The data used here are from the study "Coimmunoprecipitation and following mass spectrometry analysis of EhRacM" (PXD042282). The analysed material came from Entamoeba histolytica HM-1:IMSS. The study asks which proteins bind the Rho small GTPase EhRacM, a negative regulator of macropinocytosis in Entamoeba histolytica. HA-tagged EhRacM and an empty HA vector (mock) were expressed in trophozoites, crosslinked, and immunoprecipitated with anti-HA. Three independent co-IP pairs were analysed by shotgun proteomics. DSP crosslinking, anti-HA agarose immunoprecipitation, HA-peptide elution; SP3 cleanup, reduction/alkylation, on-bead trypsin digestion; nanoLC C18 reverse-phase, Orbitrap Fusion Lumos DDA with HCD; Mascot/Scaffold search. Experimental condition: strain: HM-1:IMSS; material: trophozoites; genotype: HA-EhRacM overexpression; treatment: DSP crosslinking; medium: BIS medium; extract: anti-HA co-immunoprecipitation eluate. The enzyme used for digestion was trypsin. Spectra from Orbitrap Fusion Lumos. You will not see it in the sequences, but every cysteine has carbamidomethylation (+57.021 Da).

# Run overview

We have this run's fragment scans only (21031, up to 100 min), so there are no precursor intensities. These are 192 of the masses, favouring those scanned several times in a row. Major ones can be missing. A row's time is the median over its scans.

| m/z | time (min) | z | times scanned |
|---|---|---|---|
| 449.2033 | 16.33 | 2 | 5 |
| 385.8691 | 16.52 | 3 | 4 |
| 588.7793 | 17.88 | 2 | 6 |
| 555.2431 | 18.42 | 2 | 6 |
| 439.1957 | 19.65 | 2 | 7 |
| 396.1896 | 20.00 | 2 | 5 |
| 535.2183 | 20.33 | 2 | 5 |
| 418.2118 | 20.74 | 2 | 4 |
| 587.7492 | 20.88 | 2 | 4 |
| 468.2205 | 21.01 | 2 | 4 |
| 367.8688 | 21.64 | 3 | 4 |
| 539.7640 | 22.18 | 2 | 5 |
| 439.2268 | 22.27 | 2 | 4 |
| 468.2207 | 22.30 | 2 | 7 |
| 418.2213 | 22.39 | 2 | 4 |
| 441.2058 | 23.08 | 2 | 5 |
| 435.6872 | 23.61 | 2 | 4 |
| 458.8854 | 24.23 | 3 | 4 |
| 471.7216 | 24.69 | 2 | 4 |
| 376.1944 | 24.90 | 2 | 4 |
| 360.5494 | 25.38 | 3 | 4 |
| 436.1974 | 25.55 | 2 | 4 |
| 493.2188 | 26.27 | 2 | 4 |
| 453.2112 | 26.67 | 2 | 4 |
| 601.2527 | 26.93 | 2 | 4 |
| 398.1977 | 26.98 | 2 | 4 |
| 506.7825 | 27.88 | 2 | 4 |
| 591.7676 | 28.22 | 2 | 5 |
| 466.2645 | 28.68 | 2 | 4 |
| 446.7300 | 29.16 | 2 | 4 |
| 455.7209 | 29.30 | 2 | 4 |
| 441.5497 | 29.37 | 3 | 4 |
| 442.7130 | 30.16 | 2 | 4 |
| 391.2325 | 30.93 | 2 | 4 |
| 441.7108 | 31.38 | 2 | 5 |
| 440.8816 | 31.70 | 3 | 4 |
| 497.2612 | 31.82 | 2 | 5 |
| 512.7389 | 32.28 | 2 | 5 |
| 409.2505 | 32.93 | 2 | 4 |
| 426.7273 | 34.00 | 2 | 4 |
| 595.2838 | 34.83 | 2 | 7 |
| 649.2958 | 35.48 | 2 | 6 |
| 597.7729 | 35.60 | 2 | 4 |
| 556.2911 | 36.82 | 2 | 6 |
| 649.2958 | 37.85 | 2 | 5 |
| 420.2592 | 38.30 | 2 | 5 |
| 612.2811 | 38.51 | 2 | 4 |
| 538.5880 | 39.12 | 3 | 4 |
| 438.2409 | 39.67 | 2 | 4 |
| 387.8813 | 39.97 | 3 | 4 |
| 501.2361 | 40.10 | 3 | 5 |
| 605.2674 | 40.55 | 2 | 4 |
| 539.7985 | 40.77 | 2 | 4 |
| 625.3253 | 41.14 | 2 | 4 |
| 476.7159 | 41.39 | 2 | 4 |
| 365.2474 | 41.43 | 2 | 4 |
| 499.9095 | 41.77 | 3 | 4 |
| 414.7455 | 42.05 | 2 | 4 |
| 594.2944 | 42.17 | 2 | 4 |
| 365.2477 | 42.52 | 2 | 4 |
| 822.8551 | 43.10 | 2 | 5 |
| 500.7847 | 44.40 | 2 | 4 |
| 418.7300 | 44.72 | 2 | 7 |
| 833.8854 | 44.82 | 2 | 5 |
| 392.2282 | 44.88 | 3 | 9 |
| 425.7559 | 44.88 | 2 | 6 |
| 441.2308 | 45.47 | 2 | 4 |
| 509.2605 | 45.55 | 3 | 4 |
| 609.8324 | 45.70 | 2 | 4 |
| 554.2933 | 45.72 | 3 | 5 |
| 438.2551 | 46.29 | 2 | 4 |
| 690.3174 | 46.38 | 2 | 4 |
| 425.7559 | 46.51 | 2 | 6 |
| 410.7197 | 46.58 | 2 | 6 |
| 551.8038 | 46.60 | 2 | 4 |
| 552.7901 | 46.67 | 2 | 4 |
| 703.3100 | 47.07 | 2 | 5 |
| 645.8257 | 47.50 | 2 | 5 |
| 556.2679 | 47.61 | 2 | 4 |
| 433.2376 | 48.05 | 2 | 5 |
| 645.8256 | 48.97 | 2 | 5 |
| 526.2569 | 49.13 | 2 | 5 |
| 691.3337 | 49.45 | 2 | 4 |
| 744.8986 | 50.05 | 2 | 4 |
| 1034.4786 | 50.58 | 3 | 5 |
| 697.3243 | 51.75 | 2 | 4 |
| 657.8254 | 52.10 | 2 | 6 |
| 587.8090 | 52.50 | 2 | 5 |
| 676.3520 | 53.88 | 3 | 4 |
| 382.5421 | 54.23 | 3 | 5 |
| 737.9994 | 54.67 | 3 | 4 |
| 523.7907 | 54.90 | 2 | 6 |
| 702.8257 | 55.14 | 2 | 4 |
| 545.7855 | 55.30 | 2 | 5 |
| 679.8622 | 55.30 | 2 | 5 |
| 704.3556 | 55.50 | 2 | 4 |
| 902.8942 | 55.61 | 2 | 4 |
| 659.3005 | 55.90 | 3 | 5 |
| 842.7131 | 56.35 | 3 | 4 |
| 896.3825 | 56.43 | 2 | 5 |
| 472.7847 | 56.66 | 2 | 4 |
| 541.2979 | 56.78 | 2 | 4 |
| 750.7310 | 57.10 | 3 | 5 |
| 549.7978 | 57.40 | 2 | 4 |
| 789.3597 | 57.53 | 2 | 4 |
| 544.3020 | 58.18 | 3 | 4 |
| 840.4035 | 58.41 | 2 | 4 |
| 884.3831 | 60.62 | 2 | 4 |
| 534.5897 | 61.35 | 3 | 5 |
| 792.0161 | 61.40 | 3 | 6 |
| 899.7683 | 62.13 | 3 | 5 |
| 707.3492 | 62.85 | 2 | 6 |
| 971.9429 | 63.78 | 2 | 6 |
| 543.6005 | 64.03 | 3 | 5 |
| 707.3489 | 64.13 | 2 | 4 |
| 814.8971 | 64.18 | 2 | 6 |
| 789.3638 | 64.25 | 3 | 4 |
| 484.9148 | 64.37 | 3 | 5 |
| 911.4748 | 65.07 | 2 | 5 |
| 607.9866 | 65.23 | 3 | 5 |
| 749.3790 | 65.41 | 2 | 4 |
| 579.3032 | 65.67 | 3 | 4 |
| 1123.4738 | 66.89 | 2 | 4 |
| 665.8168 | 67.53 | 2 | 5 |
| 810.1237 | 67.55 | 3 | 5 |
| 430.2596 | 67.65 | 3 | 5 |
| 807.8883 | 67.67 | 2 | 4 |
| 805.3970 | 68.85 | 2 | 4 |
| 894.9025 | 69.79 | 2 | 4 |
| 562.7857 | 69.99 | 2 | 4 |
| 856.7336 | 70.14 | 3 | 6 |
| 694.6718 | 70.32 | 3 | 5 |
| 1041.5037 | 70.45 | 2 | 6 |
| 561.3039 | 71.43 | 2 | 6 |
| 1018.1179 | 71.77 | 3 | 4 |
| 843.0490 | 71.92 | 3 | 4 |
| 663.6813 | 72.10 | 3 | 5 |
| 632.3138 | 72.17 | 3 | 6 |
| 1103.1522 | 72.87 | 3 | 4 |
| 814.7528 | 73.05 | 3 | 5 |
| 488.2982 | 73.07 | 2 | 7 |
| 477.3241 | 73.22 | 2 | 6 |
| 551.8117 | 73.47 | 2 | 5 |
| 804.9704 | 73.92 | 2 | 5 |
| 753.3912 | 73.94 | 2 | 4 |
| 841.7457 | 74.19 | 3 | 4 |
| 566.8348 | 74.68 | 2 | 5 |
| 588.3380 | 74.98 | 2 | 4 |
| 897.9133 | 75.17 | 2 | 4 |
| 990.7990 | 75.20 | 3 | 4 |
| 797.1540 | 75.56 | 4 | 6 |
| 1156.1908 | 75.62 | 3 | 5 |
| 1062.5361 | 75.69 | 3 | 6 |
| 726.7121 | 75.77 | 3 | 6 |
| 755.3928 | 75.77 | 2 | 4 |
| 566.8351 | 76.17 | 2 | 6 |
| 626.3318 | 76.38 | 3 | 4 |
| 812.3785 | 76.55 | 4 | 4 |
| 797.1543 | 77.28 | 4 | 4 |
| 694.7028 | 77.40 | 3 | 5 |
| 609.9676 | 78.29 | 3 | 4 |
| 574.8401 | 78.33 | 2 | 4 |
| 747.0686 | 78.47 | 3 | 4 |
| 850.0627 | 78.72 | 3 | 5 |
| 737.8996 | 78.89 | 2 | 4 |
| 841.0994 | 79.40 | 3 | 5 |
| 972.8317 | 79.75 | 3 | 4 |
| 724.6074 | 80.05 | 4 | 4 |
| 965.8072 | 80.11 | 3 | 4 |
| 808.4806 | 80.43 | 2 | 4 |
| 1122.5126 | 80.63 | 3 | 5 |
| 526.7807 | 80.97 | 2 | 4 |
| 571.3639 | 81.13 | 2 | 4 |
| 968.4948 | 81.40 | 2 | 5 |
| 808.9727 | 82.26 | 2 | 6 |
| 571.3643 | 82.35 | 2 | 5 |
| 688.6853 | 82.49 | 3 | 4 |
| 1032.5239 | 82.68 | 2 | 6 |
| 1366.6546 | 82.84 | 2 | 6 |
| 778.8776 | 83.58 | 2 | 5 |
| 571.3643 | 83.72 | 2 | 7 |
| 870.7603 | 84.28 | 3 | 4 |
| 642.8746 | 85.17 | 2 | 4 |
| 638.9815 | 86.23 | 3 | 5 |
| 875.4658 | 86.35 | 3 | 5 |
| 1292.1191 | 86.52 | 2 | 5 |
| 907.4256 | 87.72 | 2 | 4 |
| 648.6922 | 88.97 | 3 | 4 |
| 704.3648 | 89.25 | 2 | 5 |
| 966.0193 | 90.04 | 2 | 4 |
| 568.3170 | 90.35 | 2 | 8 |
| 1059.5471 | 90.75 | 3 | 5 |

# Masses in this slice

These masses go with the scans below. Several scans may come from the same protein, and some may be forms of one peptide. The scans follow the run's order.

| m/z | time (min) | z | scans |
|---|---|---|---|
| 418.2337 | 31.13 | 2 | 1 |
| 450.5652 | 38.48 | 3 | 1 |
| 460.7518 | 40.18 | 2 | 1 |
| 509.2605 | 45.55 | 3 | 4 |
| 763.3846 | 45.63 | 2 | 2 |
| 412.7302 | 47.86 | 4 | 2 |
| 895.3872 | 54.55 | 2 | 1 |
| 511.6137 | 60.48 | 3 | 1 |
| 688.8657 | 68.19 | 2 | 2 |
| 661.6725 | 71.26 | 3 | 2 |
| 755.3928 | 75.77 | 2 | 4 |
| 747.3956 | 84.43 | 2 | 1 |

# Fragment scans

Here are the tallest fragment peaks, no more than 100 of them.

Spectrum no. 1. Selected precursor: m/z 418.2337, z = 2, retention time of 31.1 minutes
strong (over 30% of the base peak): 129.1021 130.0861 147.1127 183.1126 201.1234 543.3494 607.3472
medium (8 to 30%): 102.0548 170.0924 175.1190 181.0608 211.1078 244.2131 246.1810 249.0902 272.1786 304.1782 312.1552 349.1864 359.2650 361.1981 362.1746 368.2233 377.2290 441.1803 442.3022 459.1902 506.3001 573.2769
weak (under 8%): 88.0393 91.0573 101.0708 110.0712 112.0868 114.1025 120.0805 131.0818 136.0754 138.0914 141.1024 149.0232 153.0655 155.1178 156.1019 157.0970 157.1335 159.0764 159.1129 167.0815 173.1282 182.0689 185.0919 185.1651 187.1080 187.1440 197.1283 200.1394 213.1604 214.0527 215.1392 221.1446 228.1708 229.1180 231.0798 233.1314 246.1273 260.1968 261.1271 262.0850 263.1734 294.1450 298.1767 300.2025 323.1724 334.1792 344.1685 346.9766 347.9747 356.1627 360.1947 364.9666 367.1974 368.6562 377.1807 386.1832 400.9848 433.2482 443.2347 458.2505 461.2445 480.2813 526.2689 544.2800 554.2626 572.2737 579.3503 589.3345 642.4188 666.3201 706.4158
Fragment assignments:
147.1127 y(1)
246.1810 y(2)
359.2650 y(3)
506.3001 y(4)
607.3472 y(5)
304.1782 y(5)++
706.4158 y(6)
229.1180 b(2)
129.1021 y(1)-H2O
130.0861 y(1)-NH3
228.1708 y(2)-H2O
442.3022 y(4)-CH4SO
543.3494 y(5)-CH4SO
589.3345 y(5)-H2O
272.1786 y(5)-CH4SO++
642.4188 y(6)-CH4SO
211.1078 b(2)-H2O
312.1552 b(3)-H2O
459.1902 b(4)-H2O
572.2737 b(5)-H2O
102.0548 a(1)
201.1234 a(2)
360.1947 internal M[+15.9949]IV
362.1746 internal TM[+15.9949]I
461.2445 internal VTM[+15.9949]I
Peptide: EVTM[+15.9949]IVK
How sure: secure, 98%
Alternatives: nothing close

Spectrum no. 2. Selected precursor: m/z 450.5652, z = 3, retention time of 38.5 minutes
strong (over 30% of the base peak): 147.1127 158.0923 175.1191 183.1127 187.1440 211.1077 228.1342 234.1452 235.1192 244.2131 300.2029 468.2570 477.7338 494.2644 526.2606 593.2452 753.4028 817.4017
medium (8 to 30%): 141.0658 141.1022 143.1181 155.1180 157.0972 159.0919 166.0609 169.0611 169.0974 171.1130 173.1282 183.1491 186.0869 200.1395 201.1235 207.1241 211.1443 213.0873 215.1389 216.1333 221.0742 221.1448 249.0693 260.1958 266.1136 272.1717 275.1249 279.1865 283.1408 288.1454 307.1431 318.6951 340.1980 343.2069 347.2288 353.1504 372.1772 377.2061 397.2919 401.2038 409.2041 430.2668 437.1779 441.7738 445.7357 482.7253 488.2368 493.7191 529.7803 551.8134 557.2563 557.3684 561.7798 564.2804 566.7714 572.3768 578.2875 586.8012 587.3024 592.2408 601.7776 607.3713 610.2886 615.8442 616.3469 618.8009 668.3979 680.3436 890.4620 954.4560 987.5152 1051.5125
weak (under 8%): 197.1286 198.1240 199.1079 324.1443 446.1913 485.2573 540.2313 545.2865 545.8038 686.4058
Fragment assignments:
147.1127 y(1)
234.1452 y(2)
347.2288 y(3)
494.2644 y(4)
680.3436 y(5)
817.4017 y(6)
409.2041 y(6)++
954.4560 y(7)
477.7338 y(7)++
1051.5125 y(8)
526.2606 y(8)++
561.7798 y(9)++
618.8009 y(10)++
228.1342 b(2)
216.1333 y(2)-H2O
430.2668 y(4)-CH4SO
616.3469 y(5)-CH4SO
753.4028 y(6)-CH4SO
377.2061 y(6)-CH4SO++
890.4620 y(7)-CH4SO
445.7357 y(7)-CH4SO++
987.5152 y(8)-CH4SO
529.7803 y(9)-CH4SO++
586.8012 y(10)-CH4SO++
610.2886 y(10)-NH3++
211.1077 b(2)-NH3
493.7191 b(8)-NH3++
200.1395 a(2)
283.1408 internal NAP
372.1772 internal PHH
159.0919 imm. W
587.3024 y(10)-CH4SO++ iso1
Peptide: LNAPHHWM[+15.9949]LSK
How sure: secure, 99%
Alternatives: nothing close

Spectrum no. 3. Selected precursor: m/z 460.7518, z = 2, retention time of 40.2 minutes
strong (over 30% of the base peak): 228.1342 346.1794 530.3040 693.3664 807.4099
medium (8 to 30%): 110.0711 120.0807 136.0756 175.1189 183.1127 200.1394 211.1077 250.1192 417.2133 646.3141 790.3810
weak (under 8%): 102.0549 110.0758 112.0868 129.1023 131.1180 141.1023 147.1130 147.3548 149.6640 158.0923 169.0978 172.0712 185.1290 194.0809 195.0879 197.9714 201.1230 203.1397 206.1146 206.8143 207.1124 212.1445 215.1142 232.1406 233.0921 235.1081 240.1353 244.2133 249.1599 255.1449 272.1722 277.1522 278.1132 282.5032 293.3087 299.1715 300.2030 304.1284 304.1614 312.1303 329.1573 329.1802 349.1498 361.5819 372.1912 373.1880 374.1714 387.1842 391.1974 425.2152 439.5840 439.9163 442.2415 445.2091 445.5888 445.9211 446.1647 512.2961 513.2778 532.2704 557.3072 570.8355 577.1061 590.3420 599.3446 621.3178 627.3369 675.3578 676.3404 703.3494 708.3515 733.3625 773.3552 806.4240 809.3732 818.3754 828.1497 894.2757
Fragment assignments:
175.1189 y(1)
232.1406 y(2)
346.1794 y(3)
530.3040 y(5)
693.3664 y(6)
807.4099 y(7)
228.1342 b(2)
391.1974 b(3)
158.0923 y(1)-NH3
215.1142 y(2)-NH3
329.1573 y(3)-NH3
442.2415 y(4)-NH3
513.2778 y(5)-NH3
676.3404 y(6)-NH3
790.3810 y(7)-NH3
211.1077 b(2)-NH3
373.1880 b(3)-H2O
374.1714 b(3)-NH3
445.2091 b(4)-NH3
557.3072 b(5)-H2O
200.1394 a(2)
172.0712 internal NG
185.1290 internal AL
207.1124 internal YA-CO
235.1081 internal YA
250.1192 internal NY-CO
278.1132 internal NY
299.1715 internal ALN
349.1498 internal NYA
112.0868 imm. R-NH3
136.0756 imm. Y
Peptide: LNYALNGR
How sure: secure, 99%
Alternatives: nothing close

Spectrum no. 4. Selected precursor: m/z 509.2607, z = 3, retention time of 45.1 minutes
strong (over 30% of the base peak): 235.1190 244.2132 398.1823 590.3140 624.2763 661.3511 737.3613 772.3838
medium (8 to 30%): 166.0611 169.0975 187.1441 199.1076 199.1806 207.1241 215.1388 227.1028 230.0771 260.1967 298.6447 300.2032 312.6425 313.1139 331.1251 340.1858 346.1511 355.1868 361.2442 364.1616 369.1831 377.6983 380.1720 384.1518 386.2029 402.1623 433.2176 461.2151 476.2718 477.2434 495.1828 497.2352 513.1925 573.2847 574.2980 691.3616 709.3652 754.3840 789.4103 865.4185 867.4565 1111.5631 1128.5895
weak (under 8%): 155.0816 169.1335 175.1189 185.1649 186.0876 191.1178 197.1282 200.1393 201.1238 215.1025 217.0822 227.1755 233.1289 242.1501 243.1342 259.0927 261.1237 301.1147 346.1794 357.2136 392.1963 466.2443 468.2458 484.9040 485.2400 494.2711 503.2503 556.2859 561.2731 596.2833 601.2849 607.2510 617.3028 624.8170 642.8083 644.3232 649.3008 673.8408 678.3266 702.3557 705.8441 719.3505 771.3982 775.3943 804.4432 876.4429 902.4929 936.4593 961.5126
Fragment assignments:
260.1967 y(2)
361.2442 y(3)
476.2718 y(4)
590.3140 y(5)
661.3511 y(6)
789.4103 y(7)
902.4929 y(8)
1128.5895 y(10)
261.1237 b(2)
398.1823 b(3)
624.2763 b(5)
312.6425 b(5)++
737.3613 b(6)
369.1831 b(6)++
865.4185 b(7)
433.2176 b(7)++
936.4593 b(8)
573.2847 y(5)-NH3
644.3232 y(6)-NH3
771.3982 y(7)-H2O
772.3838 y(7)-NH3
386.2029 y(7)-H2O++
1111.5631 y(10)-NH3
556.2859 y(10)-NH3++
624.8170 y(11)-NH3++
380.1720 b(3)-H2O
719.3505 b(6)-H2O
233.1289 a(2)
596.2833 a(5)
709.3652 a(6)
186.0876 internal AN
187.1441 internal TI-CO
197.1282 internal TI-H2O
199.1076 internal PE-CO
207.1241 internal PH-CO
215.1388 internal TI
217.0822 internal DT
227.1028 internal PE
230.0771 internal ND
235.1190 internal PH
242.1501 internal LQ
243.1342 internal EL
301.1147 internal AND
313.1139 internal NDT-H2O
331.1251 internal NDT
340.1858 internal PEL
346.1511 internal HPE-H2O
364.1616 internal HPE
402.1623 internal ANDT
461.2151 internal PHPE
468.2458 internal PELQ
477.2434 internal HPEL
574.2980 internal PHPEL
702.3557 internal PHPELQ
Peptide: YPHPELQANDTIK
How sure: secure, 99%
Alternatives: nothing close

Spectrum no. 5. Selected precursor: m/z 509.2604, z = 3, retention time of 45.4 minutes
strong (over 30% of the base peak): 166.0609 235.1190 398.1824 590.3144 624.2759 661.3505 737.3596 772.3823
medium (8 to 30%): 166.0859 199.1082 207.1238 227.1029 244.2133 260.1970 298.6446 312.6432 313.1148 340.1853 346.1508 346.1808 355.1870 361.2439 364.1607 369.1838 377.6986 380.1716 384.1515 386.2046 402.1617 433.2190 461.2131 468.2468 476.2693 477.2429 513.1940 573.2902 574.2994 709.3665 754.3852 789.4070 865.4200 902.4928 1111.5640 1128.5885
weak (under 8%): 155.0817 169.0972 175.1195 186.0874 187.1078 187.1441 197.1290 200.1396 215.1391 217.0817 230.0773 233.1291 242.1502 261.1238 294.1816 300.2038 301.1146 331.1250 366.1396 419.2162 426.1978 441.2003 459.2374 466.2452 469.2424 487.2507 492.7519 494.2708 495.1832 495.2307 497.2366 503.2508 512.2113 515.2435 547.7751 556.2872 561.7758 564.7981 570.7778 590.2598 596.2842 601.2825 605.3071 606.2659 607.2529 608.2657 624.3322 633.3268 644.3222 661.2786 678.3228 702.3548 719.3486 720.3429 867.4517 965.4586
Same precursor as scan 4 and at about the same time. Shared peaks include that scan's y(2), y(3), y(4), y(5), y(6), y(7), y(8) and y(10).
Fragment assignments:
260.1970 y(2)
361.2439 y(3)
476.2693 y(4)
590.3144 y(5)
661.3505 y(6)
789.4070 y(7)
902.4928 y(8)
1128.5885 y(10)
564.7981 y(10)++
633.3268 y(11)++
261.1238 b(2)
398.1824 b(3)
495.2307 b(4)
624.2759 b(5)
312.6432 b(5)++
737.3596 b(6)
369.1838 b(6)++
865.4200 b(7)
573.2902 y(5)-NH3
644.3222 y(6)-NH3
772.3823 y(7)-NH3
386.2046 y(7)-H2O++
1111.5640 y(10)-NH3
556.2872 y(10)-NH3++
380.1716 b(3)-H2O
606.2659 b(5)-H2O
719.3486 b(6)-H2O
233.1291 a(2)
596.2842 a(5)
709.3665 a(6)
503.2508 prec-H2O+++
186.0874 internal AN
187.1441 internal TI-CO
197.1290 internal TI-H2O
199.1082 internal PE-CO
207.1238 internal PH-CO
215.1391 internal TI
217.0817 internal DT
227.1029 internal PE
230.0773 internal ND
235.1190 internal PH
242.1502 internal LQ
301.1146 internal AND
313.1148 internal NDT-H2O
331.1250 internal NDT
340.1853 internal PEL
346.1508 internal HPE-H2O
364.1607 internal HPE
402.1617 internal ANDT
461.2131 internal PHPE
468.2468 internal PELQ
477.2429 internal HPEL
574.2994 internal PHPEL
702.3548 internal PHPELQ
Peptide: YPHPELQANDTIK
How sure: secure, 99%
Alternatives: nothing close

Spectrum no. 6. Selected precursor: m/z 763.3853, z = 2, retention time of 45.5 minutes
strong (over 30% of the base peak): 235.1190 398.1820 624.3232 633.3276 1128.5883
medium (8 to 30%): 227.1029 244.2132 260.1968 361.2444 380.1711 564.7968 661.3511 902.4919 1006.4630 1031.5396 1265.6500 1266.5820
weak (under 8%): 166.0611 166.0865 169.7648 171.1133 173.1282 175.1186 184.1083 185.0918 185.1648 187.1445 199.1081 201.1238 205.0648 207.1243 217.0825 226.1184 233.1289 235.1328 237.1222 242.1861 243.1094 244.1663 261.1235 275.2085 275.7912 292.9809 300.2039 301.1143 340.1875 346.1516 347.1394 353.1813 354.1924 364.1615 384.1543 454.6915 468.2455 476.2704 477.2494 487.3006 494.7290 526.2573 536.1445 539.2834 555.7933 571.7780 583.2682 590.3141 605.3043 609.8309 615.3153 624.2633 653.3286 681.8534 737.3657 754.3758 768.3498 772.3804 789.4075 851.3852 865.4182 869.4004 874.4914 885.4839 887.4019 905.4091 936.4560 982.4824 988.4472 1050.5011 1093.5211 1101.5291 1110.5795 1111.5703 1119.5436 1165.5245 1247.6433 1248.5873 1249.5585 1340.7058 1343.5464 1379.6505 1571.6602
Same neutral mass as scan 5, at another charge and at about the same time. The peaks in common include that scan's y(4), y(5), y(6), y(7), y(8), y(10), y(10)++ and y(11)++.
Fragment assignments:
260.1968 y(2)
361.2444 y(3)
476.2704 y(4)
590.3141 y(5)
661.3511 y(6)
789.4075 y(7)
902.4919 y(8)
1031.5396 y(9)
1128.5883 y(10)
564.7968 y(10)++
1265.6500 y(11)
633.3276 y(11)++
681.8534 y(12)++
261.1235 b(2)
398.1820 b(3)
737.3657 b(6)
865.4182 b(7)
936.4560 b(8)
1050.5011 b(9)
1165.5245 b(10)
583.2682 b(10)++
1266.5820 b(11)
1379.6505 b(12)
242.1861 y(2)-H2O
772.3804 y(7)-NH3
1110.5795 y(10)-H2O
1111.5703 y(10)-NH3
555.7933 y(10)-H2O++
1247.6433 y(11)-H2O
624.3232 y(11)-H2O++
243.1094 b(2)-H2O
380.1711 b(3)-H2O
1249.5585 b(11)-NH3
233.1289 a(2)
754.3758 prec-H2O++
199.1081 internal PE-CO
207.1243 internal PH-CO
217.0825 internal DT
227.1029 internal PE
235.1190 internal PH
301.1143 internal AND
340.1875 internal PEL
346.1516 internal HPE-H2O
364.1615 internal HPE
468.2455 internal PELQ
539.2834 internal PELQA
653.3286 internal PELQAN
Peptide: YPHPELQANDTIK
How sure: secure, 99%
Alternatives: nothing close

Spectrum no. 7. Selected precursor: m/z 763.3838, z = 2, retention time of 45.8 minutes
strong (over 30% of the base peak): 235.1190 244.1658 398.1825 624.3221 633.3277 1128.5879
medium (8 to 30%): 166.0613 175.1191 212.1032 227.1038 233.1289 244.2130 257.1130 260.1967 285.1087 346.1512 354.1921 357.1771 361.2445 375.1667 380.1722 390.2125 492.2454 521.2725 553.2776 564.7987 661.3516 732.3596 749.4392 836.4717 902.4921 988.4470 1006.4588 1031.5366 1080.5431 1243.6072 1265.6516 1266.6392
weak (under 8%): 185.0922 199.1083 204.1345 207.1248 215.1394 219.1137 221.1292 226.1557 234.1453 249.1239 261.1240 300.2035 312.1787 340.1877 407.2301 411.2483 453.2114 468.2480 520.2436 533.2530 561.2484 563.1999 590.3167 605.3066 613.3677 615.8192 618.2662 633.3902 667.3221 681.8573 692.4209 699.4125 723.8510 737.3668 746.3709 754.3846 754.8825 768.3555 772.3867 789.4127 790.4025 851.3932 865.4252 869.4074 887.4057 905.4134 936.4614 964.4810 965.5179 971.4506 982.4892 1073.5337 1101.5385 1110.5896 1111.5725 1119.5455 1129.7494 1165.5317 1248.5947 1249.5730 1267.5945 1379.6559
The same precursor as scan 6 and at about the same time. The peaks in common include that scan's y(7), y(8), y(9), y(10), y(10)++, y(11), y(11)++ and y(12)++.
Fragment assignments:
260.1967 y(2)
361.2445 y(3)
590.3167 y(5)
661.3516 y(6)
789.4127 y(7)
902.4921 y(8)
1031.5366 y(9)
1128.5879 y(10)
564.7987 y(10)++
1265.6516 y(11)
633.3277 y(11)++
681.8573 y(12)++
261.1240 b(2)
398.1825 b(3)
737.3668 b(6)
865.4252 b(7)
936.4614 b(8)
1165.5317 b(10)
1379.6559 b(12)
772.3867 y(7)-NH3
1110.5896 y(10)-H2O
1111.5725 y(10)-NH3
624.3221 y(11)-H2O++
380.1722 b(3)-H2O
233.1289 a(2)
754.3846 prec-H2O++
754.8825 prec-NH3++
199.1083 internal PE-CO
207.1248 internal PH-CO
215.1394 internal TI
227.1038 internal PE
235.1190 internal PH
340.1877 internal PEL
468.2480 internal PELQ
Peptide: YPHPELQANDTIK
How sure: secure, 99%
Alternatives: nothing close

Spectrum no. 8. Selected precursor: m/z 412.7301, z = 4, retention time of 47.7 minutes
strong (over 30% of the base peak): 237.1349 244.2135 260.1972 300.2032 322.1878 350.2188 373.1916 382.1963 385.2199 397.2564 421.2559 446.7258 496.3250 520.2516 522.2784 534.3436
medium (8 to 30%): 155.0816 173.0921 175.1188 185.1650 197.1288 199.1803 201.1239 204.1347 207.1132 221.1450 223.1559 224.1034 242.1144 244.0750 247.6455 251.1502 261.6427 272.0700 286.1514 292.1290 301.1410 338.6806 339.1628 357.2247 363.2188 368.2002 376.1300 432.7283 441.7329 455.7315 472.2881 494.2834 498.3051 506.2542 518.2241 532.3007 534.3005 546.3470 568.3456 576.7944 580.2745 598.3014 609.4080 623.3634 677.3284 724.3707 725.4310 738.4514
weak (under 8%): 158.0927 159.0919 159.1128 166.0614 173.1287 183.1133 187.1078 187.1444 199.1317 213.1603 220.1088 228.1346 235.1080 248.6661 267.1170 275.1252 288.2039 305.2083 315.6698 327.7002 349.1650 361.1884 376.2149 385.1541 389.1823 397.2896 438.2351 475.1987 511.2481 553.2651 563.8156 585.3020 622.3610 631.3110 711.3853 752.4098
Fragment assignments:
260.1972 y(2)
397.2564 y(3)
199.1317 y(3)++
496.3250 y(4)
248.6661 y(4)++
609.4080 y(5)
305.2083 y(5)++
738.4514 y(6)
563.8156 y(10)++
376.2149 y(10)+++
286.1514 b(2)
385.2199 b(3)
522.2784 b(4)
261.6427 b(4)++
207.1132 b(5)+++
338.6806 b(6)++
382.1963 b(7)++
455.7315 b(8)++
520.2516 b(9)++
576.7944 b(10)++
373.1916 b(7)-H2O++
446.7258 b(8)-H2O++
511.2481 b(9)-H2O++
357.2247 a(3)
494.2834 a(4)
224.1034 internal PGS-H2O
242.1144 internal PGS
292.1290 internal GSF
350.2188 internal IVH
389.1823 internal PGSF
518.2241 internal PGSFE
631.3110 internal PGSFEI
Peptide: REVHPGSFEIVHIK
How sure: secure, 99%
Alternatives: nothing close

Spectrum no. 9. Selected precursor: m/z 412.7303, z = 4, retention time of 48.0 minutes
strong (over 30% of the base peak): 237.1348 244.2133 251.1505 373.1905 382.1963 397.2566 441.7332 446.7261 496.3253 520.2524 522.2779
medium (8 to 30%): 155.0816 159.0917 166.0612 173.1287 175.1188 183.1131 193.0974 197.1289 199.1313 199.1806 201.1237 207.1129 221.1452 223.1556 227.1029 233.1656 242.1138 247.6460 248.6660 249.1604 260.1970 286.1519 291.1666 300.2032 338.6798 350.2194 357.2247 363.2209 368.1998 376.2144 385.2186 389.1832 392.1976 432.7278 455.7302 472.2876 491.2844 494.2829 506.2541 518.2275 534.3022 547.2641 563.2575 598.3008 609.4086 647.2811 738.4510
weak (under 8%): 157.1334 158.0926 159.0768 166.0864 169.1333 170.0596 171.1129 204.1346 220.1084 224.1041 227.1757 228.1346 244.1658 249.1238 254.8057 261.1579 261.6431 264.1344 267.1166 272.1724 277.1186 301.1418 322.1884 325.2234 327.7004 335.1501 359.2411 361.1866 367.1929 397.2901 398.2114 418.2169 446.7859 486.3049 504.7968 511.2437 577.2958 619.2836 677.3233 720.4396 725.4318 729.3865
Same precursor as scan 8 and at about the same time. Recurring here: scan 8's y(2), y(3), y(3)++, y(4), y(4)++, y(5), y(6) and y(10)+++.
Fragment assignments:
260.1970 y(2)
397.2566 y(3)
199.1313 y(3)++
496.3253 y(4)
248.6660 y(4)++
609.4086 y(5)
738.4510 y(6)
376.2144 y(10)+++
286.1519 b(2)
385.2186 b(3)
522.2779 b(4)
261.6431 b(4)++
207.1129 b(5)+++
338.6798 b(6)++
382.1963 b(7)++
455.7302 b(8)++
520.2524 b(9)++
720.4396 y(6)-H2O
373.1905 b(7)-H2O++
446.7261 b(8)-H2O++
511.2437 b(9)-H2O++
357.2247 a(3)
494.2829 a(4)
224.1041 internal PGS-H2O
242.1138 internal PGS
350.2194 internal IVH
389.1832 internal PGSF
518.2275 internal PGSFE
Peptide: REVHPGSFEIVHIK
How sure: secure, 99%
Alternatives: nothing close

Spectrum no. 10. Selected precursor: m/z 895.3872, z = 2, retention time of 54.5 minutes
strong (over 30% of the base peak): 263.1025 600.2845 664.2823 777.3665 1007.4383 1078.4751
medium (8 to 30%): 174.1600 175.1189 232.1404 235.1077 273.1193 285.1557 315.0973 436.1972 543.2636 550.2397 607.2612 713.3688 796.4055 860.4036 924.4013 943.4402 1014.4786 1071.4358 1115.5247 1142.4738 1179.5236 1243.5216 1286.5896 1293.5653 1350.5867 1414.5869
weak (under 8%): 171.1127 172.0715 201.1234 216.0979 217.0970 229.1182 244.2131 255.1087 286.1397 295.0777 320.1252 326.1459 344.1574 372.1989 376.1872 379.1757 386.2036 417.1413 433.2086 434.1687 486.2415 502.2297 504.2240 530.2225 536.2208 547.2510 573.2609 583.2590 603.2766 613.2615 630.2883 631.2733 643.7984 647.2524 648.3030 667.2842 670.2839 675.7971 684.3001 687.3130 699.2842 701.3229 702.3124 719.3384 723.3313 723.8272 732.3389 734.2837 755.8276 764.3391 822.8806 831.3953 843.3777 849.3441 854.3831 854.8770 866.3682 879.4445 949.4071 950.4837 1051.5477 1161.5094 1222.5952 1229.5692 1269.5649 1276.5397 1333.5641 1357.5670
Fragment assignments:
175.1189 y(1)
232.1404 y(2)
379.1757 y(3)
436.1972 y(4)
550.2397 y(5)
607.2612 y(6)
664.2823 y(7)
777.3665 y(8)
1071.4358 y(10)
536.2208 y(10)++
1142.4738 y(11)
1243.5216 y(12)
1357.5670 y(13)
1414.5869 y(14)
764.3391 y(15)++
263.1025 b(2)
376.1872 b(3)
433.2086 b(4)
547.2510 b(5)
648.3030 b(6)
719.3384 b(7)
372.1989 y(4)-CH4SO
486.2415 y(5)-CH4SO
543.2636 y(6)-CH4SO
600.2845 y(7)-CH4SO
647.2524 y(7)-NH3
713.3688 y(8)-CH4SO
1007.4383 y(10)-CH4SO
504.2240 y(10)-CH4SO++
1078.4751 y(11)-CH4SO
1179.5236 y(12)-CH4SO
613.2615 y(12)-H2O++
1293.5653 y(13)-CH4SO
670.2839 y(13)-H2O++
1350.5867 y(14)-CH4SO
699.2842 y(14)-NH3++
732.3389 y(15)-CH4SO++
755.8276 y(15)-NH3++
530.2225 b(5)-NH3
630.2883 b(6)-H2O
631.2733 b(6)-NH3
701.3229 b(7)-H2O
702.3124 b(7)-NH3
235.1077 a(2)
171.1127 internal IG
172.0715 internal GN
201.1234 internal DI-CO
216.0979 internal NT
229.1182 internal DI
255.1087 internal GNT-H2O
273.1193 internal GNT
285.1557 internal IGN
286.1397 internal DIG
295.0777 internal MM[+31.9898]
344.1574 internal GNTA
386.2036 internal IGNT
Peptide: FDIGNTAMM[+31.9898]IGGNGM[+15.9949]GR
How sure: uncertain, 55%
Alternatives: FDIGNTAM[+31.9898]MIGGNGM[+15.9949]GR [outside chance, 35%]

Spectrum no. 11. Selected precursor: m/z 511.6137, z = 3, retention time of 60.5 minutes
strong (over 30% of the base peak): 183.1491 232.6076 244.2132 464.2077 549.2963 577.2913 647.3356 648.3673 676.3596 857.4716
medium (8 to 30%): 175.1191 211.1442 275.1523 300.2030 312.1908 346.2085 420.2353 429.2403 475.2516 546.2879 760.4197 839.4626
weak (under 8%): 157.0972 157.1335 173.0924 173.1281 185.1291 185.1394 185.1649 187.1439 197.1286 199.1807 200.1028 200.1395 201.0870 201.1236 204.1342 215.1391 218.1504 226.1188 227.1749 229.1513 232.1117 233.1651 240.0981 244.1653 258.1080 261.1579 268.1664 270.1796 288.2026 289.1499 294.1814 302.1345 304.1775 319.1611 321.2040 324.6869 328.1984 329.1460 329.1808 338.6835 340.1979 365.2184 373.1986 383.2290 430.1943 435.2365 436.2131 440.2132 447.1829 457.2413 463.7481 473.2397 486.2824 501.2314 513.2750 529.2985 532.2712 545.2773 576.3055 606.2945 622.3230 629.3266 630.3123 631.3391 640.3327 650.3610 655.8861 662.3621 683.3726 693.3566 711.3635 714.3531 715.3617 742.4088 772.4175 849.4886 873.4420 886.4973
Fragment assignments:
218.1504 y(2)
346.2085 y(3)
475.2516 y(4)
546.2879 y(5)
647.3356 y(6)
760.4197 y(7)
857.4716 y(8)
429.2403 y(8)++
304.1775 b(2)
464.2077 b(3)
232.6076 b(3)++
577.2913 b(4)
289.1499 b(4)++
676.3596 b(5)
338.6835 b(5)++
886.4973 b(7)
200.1395 y(2)-H2O
201.1236 y(2)-NH3
328.1984 y(3)-H2O
329.1808 y(3)-NH3
457.2413 y(4)-H2O
629.3266 y(6)-H2O
630.3123 y(6)-NH3
742.4088 y(7)-H2O
839.4626 y(8)-H2O
420.2353 y(8)-H2O++
447.1829 b(3)-NH3
435.2365 b(7)-NH3++
436.2131 a(3)
549.2963 a(4)
648.3673 a(5)
173.0924 internal TA
183.1491 internal PL-CO
187.1439 internal LT-CO
197.1286 internal VP
200.1028 internal QA
201.0870 internal AE
211.1442 internal PL
215.1391 internal LT
240.0981 internal EQ-H2O
258.1080 internal EQ
294.1814 internal PLT-H2O
302.1345 internal TAE
312.1908 internal PLT
329.1460 internal AEQ
383.2290 internal PLTA
430.1943 internal TAEQ
640.3327 internal PLTAEQ
Peptide: RFCLVPLTAEQAK
How sure: secure, 99%
Alternatives: nothing close

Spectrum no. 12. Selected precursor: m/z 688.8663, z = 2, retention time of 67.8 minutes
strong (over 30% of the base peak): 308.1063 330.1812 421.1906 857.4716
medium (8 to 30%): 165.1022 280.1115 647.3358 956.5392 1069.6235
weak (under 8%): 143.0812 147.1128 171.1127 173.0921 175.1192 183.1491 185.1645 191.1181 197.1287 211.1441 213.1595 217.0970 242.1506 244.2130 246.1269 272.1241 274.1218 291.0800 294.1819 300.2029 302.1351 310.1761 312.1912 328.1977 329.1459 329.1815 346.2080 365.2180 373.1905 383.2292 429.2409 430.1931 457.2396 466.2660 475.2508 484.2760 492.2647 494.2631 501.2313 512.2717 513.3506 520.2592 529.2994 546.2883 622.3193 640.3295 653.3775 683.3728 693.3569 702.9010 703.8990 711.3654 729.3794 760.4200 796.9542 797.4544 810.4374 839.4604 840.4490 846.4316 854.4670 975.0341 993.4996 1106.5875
Relative to scan 11, the neutral mass is about 156.10 Da lighter. Shared peaks include scan 11's y(3), y(4), y(5), y(6), y(7), y(8) and y(8)++. Moved by the same mass: that scan's b(3) to 308.1063 (b(2) here), b(4) to 421.1906 (b(3) here), b(5) to 520.2592 (b(4) here).
Fragment assignments:
147.1128 y(1)
346.2080 y(3)
475.2508 y(4)
546.2883 y(5)
647.3358 y(6)
760.4200 y(7)
857.4716 y(8)
429.2409 y(8)++
956.5392 y(9)
1069.6235 y(10)
308.1063 b(2)
421.1906 b(3)
520.2592 b(4)
328.1977 y(3)-H2O
329.1815 y(3)-NH3
457.2396 y(4)-H2O
839.4604 y(8)-H2O
840.4490 y(8)-NH3
280.1115 a(2)
492.2647 a(4)
173.0921 internal TA
183.1491 internal PL-CO
185.1645 internal LV-CO
197.1287 internal VP
211.1441 internal PL
213.1595 internal LV
246.1269 internal CL-CO
274.1218 internal CL
294.1819 internal PLT-H2O
302.1351 internal TAE
312.1912 internal PLT
329.1459 internal AEQ
373.1905 internal CLV
383.2292 internal PLTA
430.1931 internal TAEQ
512.2717 internal PLTAE
640.3295 internal PLTAEQ
Peptide: FCLVPLTAEQAK
How sure: secure, 99%
Alternatives: nothing close
Probable second peptide in the scan: AAELFGVDAESLR (2+), giving b(2) 143.0812, y(1) 175.1192, b(3) 272.1241, y(8) 846.4316, y(9) 993.4996, y(10) 1106.5875

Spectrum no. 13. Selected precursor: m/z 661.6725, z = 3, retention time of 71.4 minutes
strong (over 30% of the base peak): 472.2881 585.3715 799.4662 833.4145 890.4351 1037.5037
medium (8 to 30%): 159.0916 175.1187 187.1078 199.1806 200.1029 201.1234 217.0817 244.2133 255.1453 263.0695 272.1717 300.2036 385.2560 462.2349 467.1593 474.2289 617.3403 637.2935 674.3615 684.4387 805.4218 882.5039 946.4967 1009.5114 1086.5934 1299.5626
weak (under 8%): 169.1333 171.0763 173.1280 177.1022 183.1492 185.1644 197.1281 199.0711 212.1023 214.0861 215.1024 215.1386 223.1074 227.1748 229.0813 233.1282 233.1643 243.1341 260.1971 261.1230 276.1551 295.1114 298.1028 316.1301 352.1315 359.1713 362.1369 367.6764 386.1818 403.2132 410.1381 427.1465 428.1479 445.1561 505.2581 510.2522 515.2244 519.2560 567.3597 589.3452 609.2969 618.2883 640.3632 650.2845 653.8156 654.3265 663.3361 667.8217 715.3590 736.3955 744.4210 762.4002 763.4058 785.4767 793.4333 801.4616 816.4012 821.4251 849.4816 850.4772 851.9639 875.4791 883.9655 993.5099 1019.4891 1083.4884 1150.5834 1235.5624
Fragment assignments:
175.1187 y(1)
272.1717 y(2)
385.2560 y(3)
472.2881 y(4)
585.3715 y(5)
684.4387 y(6)
799.4662 y(7)
946.4967 y(8)
1150.5834 y(10)
883.9655 y(15)++
217.0817 b(2)
474.2289 b(4)
637.2935 b(5)
367.6764 b(6)++
833.4145 b(7)
890.4351 b(8)
1037.5037 b(9)
519.2560 b(9)++
1299.5626 b(11)
650.2845 b(11)++
255.1453 y(2)-NH3
567.3597 y(5)-H2O
882.5039 y(8)-CH4SO
1086.5934 y(10)-CH4SO
851.9639 y(15)-CH4SO++
199.0711 b(2)-H2O
1019.4891 b(9)-H2O
510.2522 b(9)-H2O++
1235.5624 b(11)-CH4SO
609.2969 a(5)
805.4218 a(7)
1009.5114 a(9)
169.1333 internal PV-CO
173.1280 internal LS-CO
187.1078 internal DV-CO
197.1281 internal PV
201.1234 internal LS
215.1024 internal DV
233.1282 internal YP-CO
261.1230 internal YP
263.0695 internal M[+15.9949]D
295.1114 internal FM[+15.9949]
352.1315 internal GFM[+15.9949]
362.1369 internal M[+15.9949]DV
410.1381 internal FM[+15.9949]D
467.1593 internal GFM[+15.9949]D
Peptide: TDTRYPVGFM[+15.9949]DVLSIPR
How sure: secure, 99%
Alternatives: nothing close

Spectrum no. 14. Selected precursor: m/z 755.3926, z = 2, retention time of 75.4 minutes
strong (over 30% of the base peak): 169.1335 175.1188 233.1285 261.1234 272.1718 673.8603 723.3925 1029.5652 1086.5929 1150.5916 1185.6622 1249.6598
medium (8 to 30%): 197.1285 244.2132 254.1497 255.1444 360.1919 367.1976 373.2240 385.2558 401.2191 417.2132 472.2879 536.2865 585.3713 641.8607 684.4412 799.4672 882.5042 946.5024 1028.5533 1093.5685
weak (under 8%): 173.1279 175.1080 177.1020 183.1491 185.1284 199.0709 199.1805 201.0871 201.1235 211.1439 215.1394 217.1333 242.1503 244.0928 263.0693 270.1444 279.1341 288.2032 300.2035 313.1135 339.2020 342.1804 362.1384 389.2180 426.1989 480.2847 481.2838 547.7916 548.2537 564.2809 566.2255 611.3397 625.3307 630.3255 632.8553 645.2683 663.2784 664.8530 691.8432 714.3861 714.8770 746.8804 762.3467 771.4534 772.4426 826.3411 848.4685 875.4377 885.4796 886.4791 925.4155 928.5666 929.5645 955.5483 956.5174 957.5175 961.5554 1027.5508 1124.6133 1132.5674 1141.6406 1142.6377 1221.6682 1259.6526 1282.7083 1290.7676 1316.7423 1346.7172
Compared with scan 13, the neutral mass is about 473.23 Da lighter. Shared peaks include scan 13's y(2), y(3), y(4), y(5), y(6), y(7), y(8) and y(10). Moved by the same mass: that scan's b(7) to 360.1919 (b(3) here), b(8) to 417.2132 (b(4) here), b(9) to 564.2809 (b(5) here), b(11) to 826.3411 (b(7) here).
Fragment assignments:
175.1188 y(1)
272.1718 y(2)
385.2558 y(3)
472.2879 y(4)
585.3713 y(5)
684.4412 y(6)
799.4672 y(7)
946.5024 y(8)
1093.5685 y(9)
1150.5916 y(10)
1249.6598 y(11)
625.3307 y(11)++
1346.7172 y(12)
673.8603 y(12)++
261.1234 b(2)
360.1919 b(3)
417.2132 b(4)
564.2809 b(5)
826.3411 b(7)
925.4155 b(8)
255.1444 y(2)-NH3
882.5042 y(8)-CH4SO
1086.5929 y(10)-CH4SO
1185.6622 y(11)-CH4SO
1282.7083 y(12)-CH4SO
641.8607 y(12)-CH4SO++
664.8530 y(12)-H2O++
342.1804 b(3)-H2O
762.3467 b(7)-CH4SO
233.1285 a(2)
389.2180 a(4)
536.2865 a(5)
723.3925 prec-CH4SO++
746.8804 prec-NH3++
169.1335 internal PV-CO
173.1279 internal LS-CO
183.1491 internal IP-CO
197.1285 internal PV
201.1235 internal LS
211.1439 internal IP
254.1497 internal PVG
263.0693 internal M[+15.9949]D
362.1384 internal M[+15.9949]DV
401.2191 internal PVGF
548.2537 internal PVGFM[+15.9949]
663.2784 internal PVGFM[+15.9949]D
Peptide: YPVGFM[+15.9949]DVLSIPR
How sure: secure, 99%
Alternatives: nothing close

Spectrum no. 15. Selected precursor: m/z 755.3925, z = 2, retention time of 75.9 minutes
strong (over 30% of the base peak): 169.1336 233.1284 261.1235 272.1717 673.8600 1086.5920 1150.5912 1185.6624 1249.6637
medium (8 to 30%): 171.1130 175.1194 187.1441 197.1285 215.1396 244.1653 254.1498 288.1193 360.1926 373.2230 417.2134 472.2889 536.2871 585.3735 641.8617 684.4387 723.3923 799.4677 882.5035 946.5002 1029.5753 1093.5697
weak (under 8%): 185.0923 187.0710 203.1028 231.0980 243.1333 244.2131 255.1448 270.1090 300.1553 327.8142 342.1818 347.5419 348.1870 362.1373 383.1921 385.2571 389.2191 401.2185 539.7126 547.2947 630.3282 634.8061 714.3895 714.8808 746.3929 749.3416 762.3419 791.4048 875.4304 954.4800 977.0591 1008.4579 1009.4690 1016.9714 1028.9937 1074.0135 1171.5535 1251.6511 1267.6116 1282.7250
Same precursor as scan 14. The peaks in common include that scan's y(5), y(6), y(7), y(8), y(9), y(10), y(11) and y(12)++.
Fragment assignments:
175.1194 y(1)
272.1717 y(2)
385.2571 y(3)
472.2889 y(4)
585.3735 y(5)
684.4387 y(6)
799.4677 y(7)
946.5002 y(8)
1093.5697 y(9)
547.2947 y(9)++
1150.5912 y(10)
1249.6637 y(11)
673.8600 y(12)++
261.1235 b(2)
360.1926 b(3)
417.2134 b(4)
255.1448 y(2)-NH3
882.5035 y(8)-CH4SO
1029.5753 y(9)-CH4SO
1086.5920 y(10)-CH4SO
1185.6624 y(11)-CH4SO
641.8617 y(12)-CH4SO++
342.1818 b(3)-H2O
762.3419 b(7)-CH4SO
233.1284 a(2)
389.2191 a(4)
723.3923 prec-CH4SO++
746.3929 prec-H2O++
169.1336 internal PV-CO
197.1285 internal PV
254.1498 internal PVG
362.1373 internal M[+15.9949]DV
401.2185 internal PVGF
Peptide: YPVGFM[+15.9949]DVLSIPR
How sure: secure, 99%
Alternatives: nothing close

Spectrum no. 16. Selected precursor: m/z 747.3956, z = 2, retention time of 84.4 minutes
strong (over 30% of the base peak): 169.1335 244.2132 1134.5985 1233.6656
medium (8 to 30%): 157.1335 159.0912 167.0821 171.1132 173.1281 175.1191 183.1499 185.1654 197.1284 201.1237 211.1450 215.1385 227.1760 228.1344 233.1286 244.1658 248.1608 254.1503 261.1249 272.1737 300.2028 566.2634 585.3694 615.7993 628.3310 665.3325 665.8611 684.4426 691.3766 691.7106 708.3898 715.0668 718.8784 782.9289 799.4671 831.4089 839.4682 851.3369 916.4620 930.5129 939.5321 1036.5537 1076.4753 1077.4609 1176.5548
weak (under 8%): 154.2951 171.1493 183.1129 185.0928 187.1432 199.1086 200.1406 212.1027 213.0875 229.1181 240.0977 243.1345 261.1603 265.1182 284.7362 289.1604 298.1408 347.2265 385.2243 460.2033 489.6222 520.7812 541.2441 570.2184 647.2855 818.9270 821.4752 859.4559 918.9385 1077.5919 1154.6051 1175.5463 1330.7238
Compared with scan 15, the neutral mass is about 15.99 Da lighter. The peaks in common include that scan's b(2), y(1), y(2), y(5), y(6) and y(7). Shifted by that mass, divided by the ion's charge: scan 15's y(8) to 930.5129, y(9) to 1077.5919, y(10) to 1134.5985, y(11) to 1233.6656, y(12)++ to 665.8611.
Fragment assignments:
175.1191 y(1)
272.1737 y(2)
585.3694 y(5)
684.4426 y(6)
799.4671 y(7)
930.5129 y(8)
1077.5919 y(9)
1134.5985 y(10)
1233.6656 y(11)
1330.7238 y(12)
665.8611 y(12)++
261.1249 b(2)
233.1286 a(2)
254.1503 internal PVG
647.2855 internal PVGFMD
Peptide: YPVGFMDVLSIPR
How sure: secure, 99%
Alternatives: nothing close

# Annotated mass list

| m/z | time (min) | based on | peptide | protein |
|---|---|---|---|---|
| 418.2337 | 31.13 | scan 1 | EVTM[+15.9949]IVK | 40S ribosomal protein S4, putative (C4LYF4) |
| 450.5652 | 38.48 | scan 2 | LNAPHHWM[+15.9949]LSK | 40S ribosomal protein S4, putative (C4LYF4) |
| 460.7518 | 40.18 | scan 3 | LNYALNGR | 40S ribosomal protein S4, putative (C4LYF4) |
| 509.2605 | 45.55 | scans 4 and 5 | YPHPELQANDTIK | 40S ribosomal protein S4, putative (C4LYF4) |
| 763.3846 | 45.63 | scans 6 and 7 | YPHPELQANDTIK | 40S ribosomal protein S4, putative (C4LYF4) |
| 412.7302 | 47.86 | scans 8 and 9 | REVHPGSFEIVHIK | 40S ribosomal protein S4, putative (C4LYF4) |
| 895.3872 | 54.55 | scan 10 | FDIGNTAMM[+31.9898]IGGNGM[+15.9949]GR (site uncertain) | 40S ribosomal protein S4, putative (C4LYF4) |
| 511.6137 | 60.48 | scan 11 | RFCLVPLTAEQAK | 40S ribosomal protein S4, putative (C4LYF4) |
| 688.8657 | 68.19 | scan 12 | FCLVPLTAEQAK | 40S ribosomal protein S4, putative (C4LYF4) |
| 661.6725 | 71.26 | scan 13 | TDTRYPVGFM[+15.9949]DVLSIPR | 40S ribosomal protein S4, putative (C4LYF4) |
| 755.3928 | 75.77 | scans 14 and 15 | YPVGFM[+15.9949]DVLSIPR | 40S ribosomal protein S4, putative (C4LYF4) |
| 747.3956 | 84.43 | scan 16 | YPVGFMDVLSIPR | 40S ribosomal protein S4, putative (C4LYF4) |

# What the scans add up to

- Scans 1, 2, 3, 4, 5, 6, 7, 8, 9, 10, 11, 12, 13, 14, 15 and 16: 10 peptides of 40S ribosomal protein S4, putative (EHI_003940, C4LYF4). These scans cover residues 12-22, 52-66, 78-94, 108-120, 149-161, 175-191 and 198-211 of its 326 residues.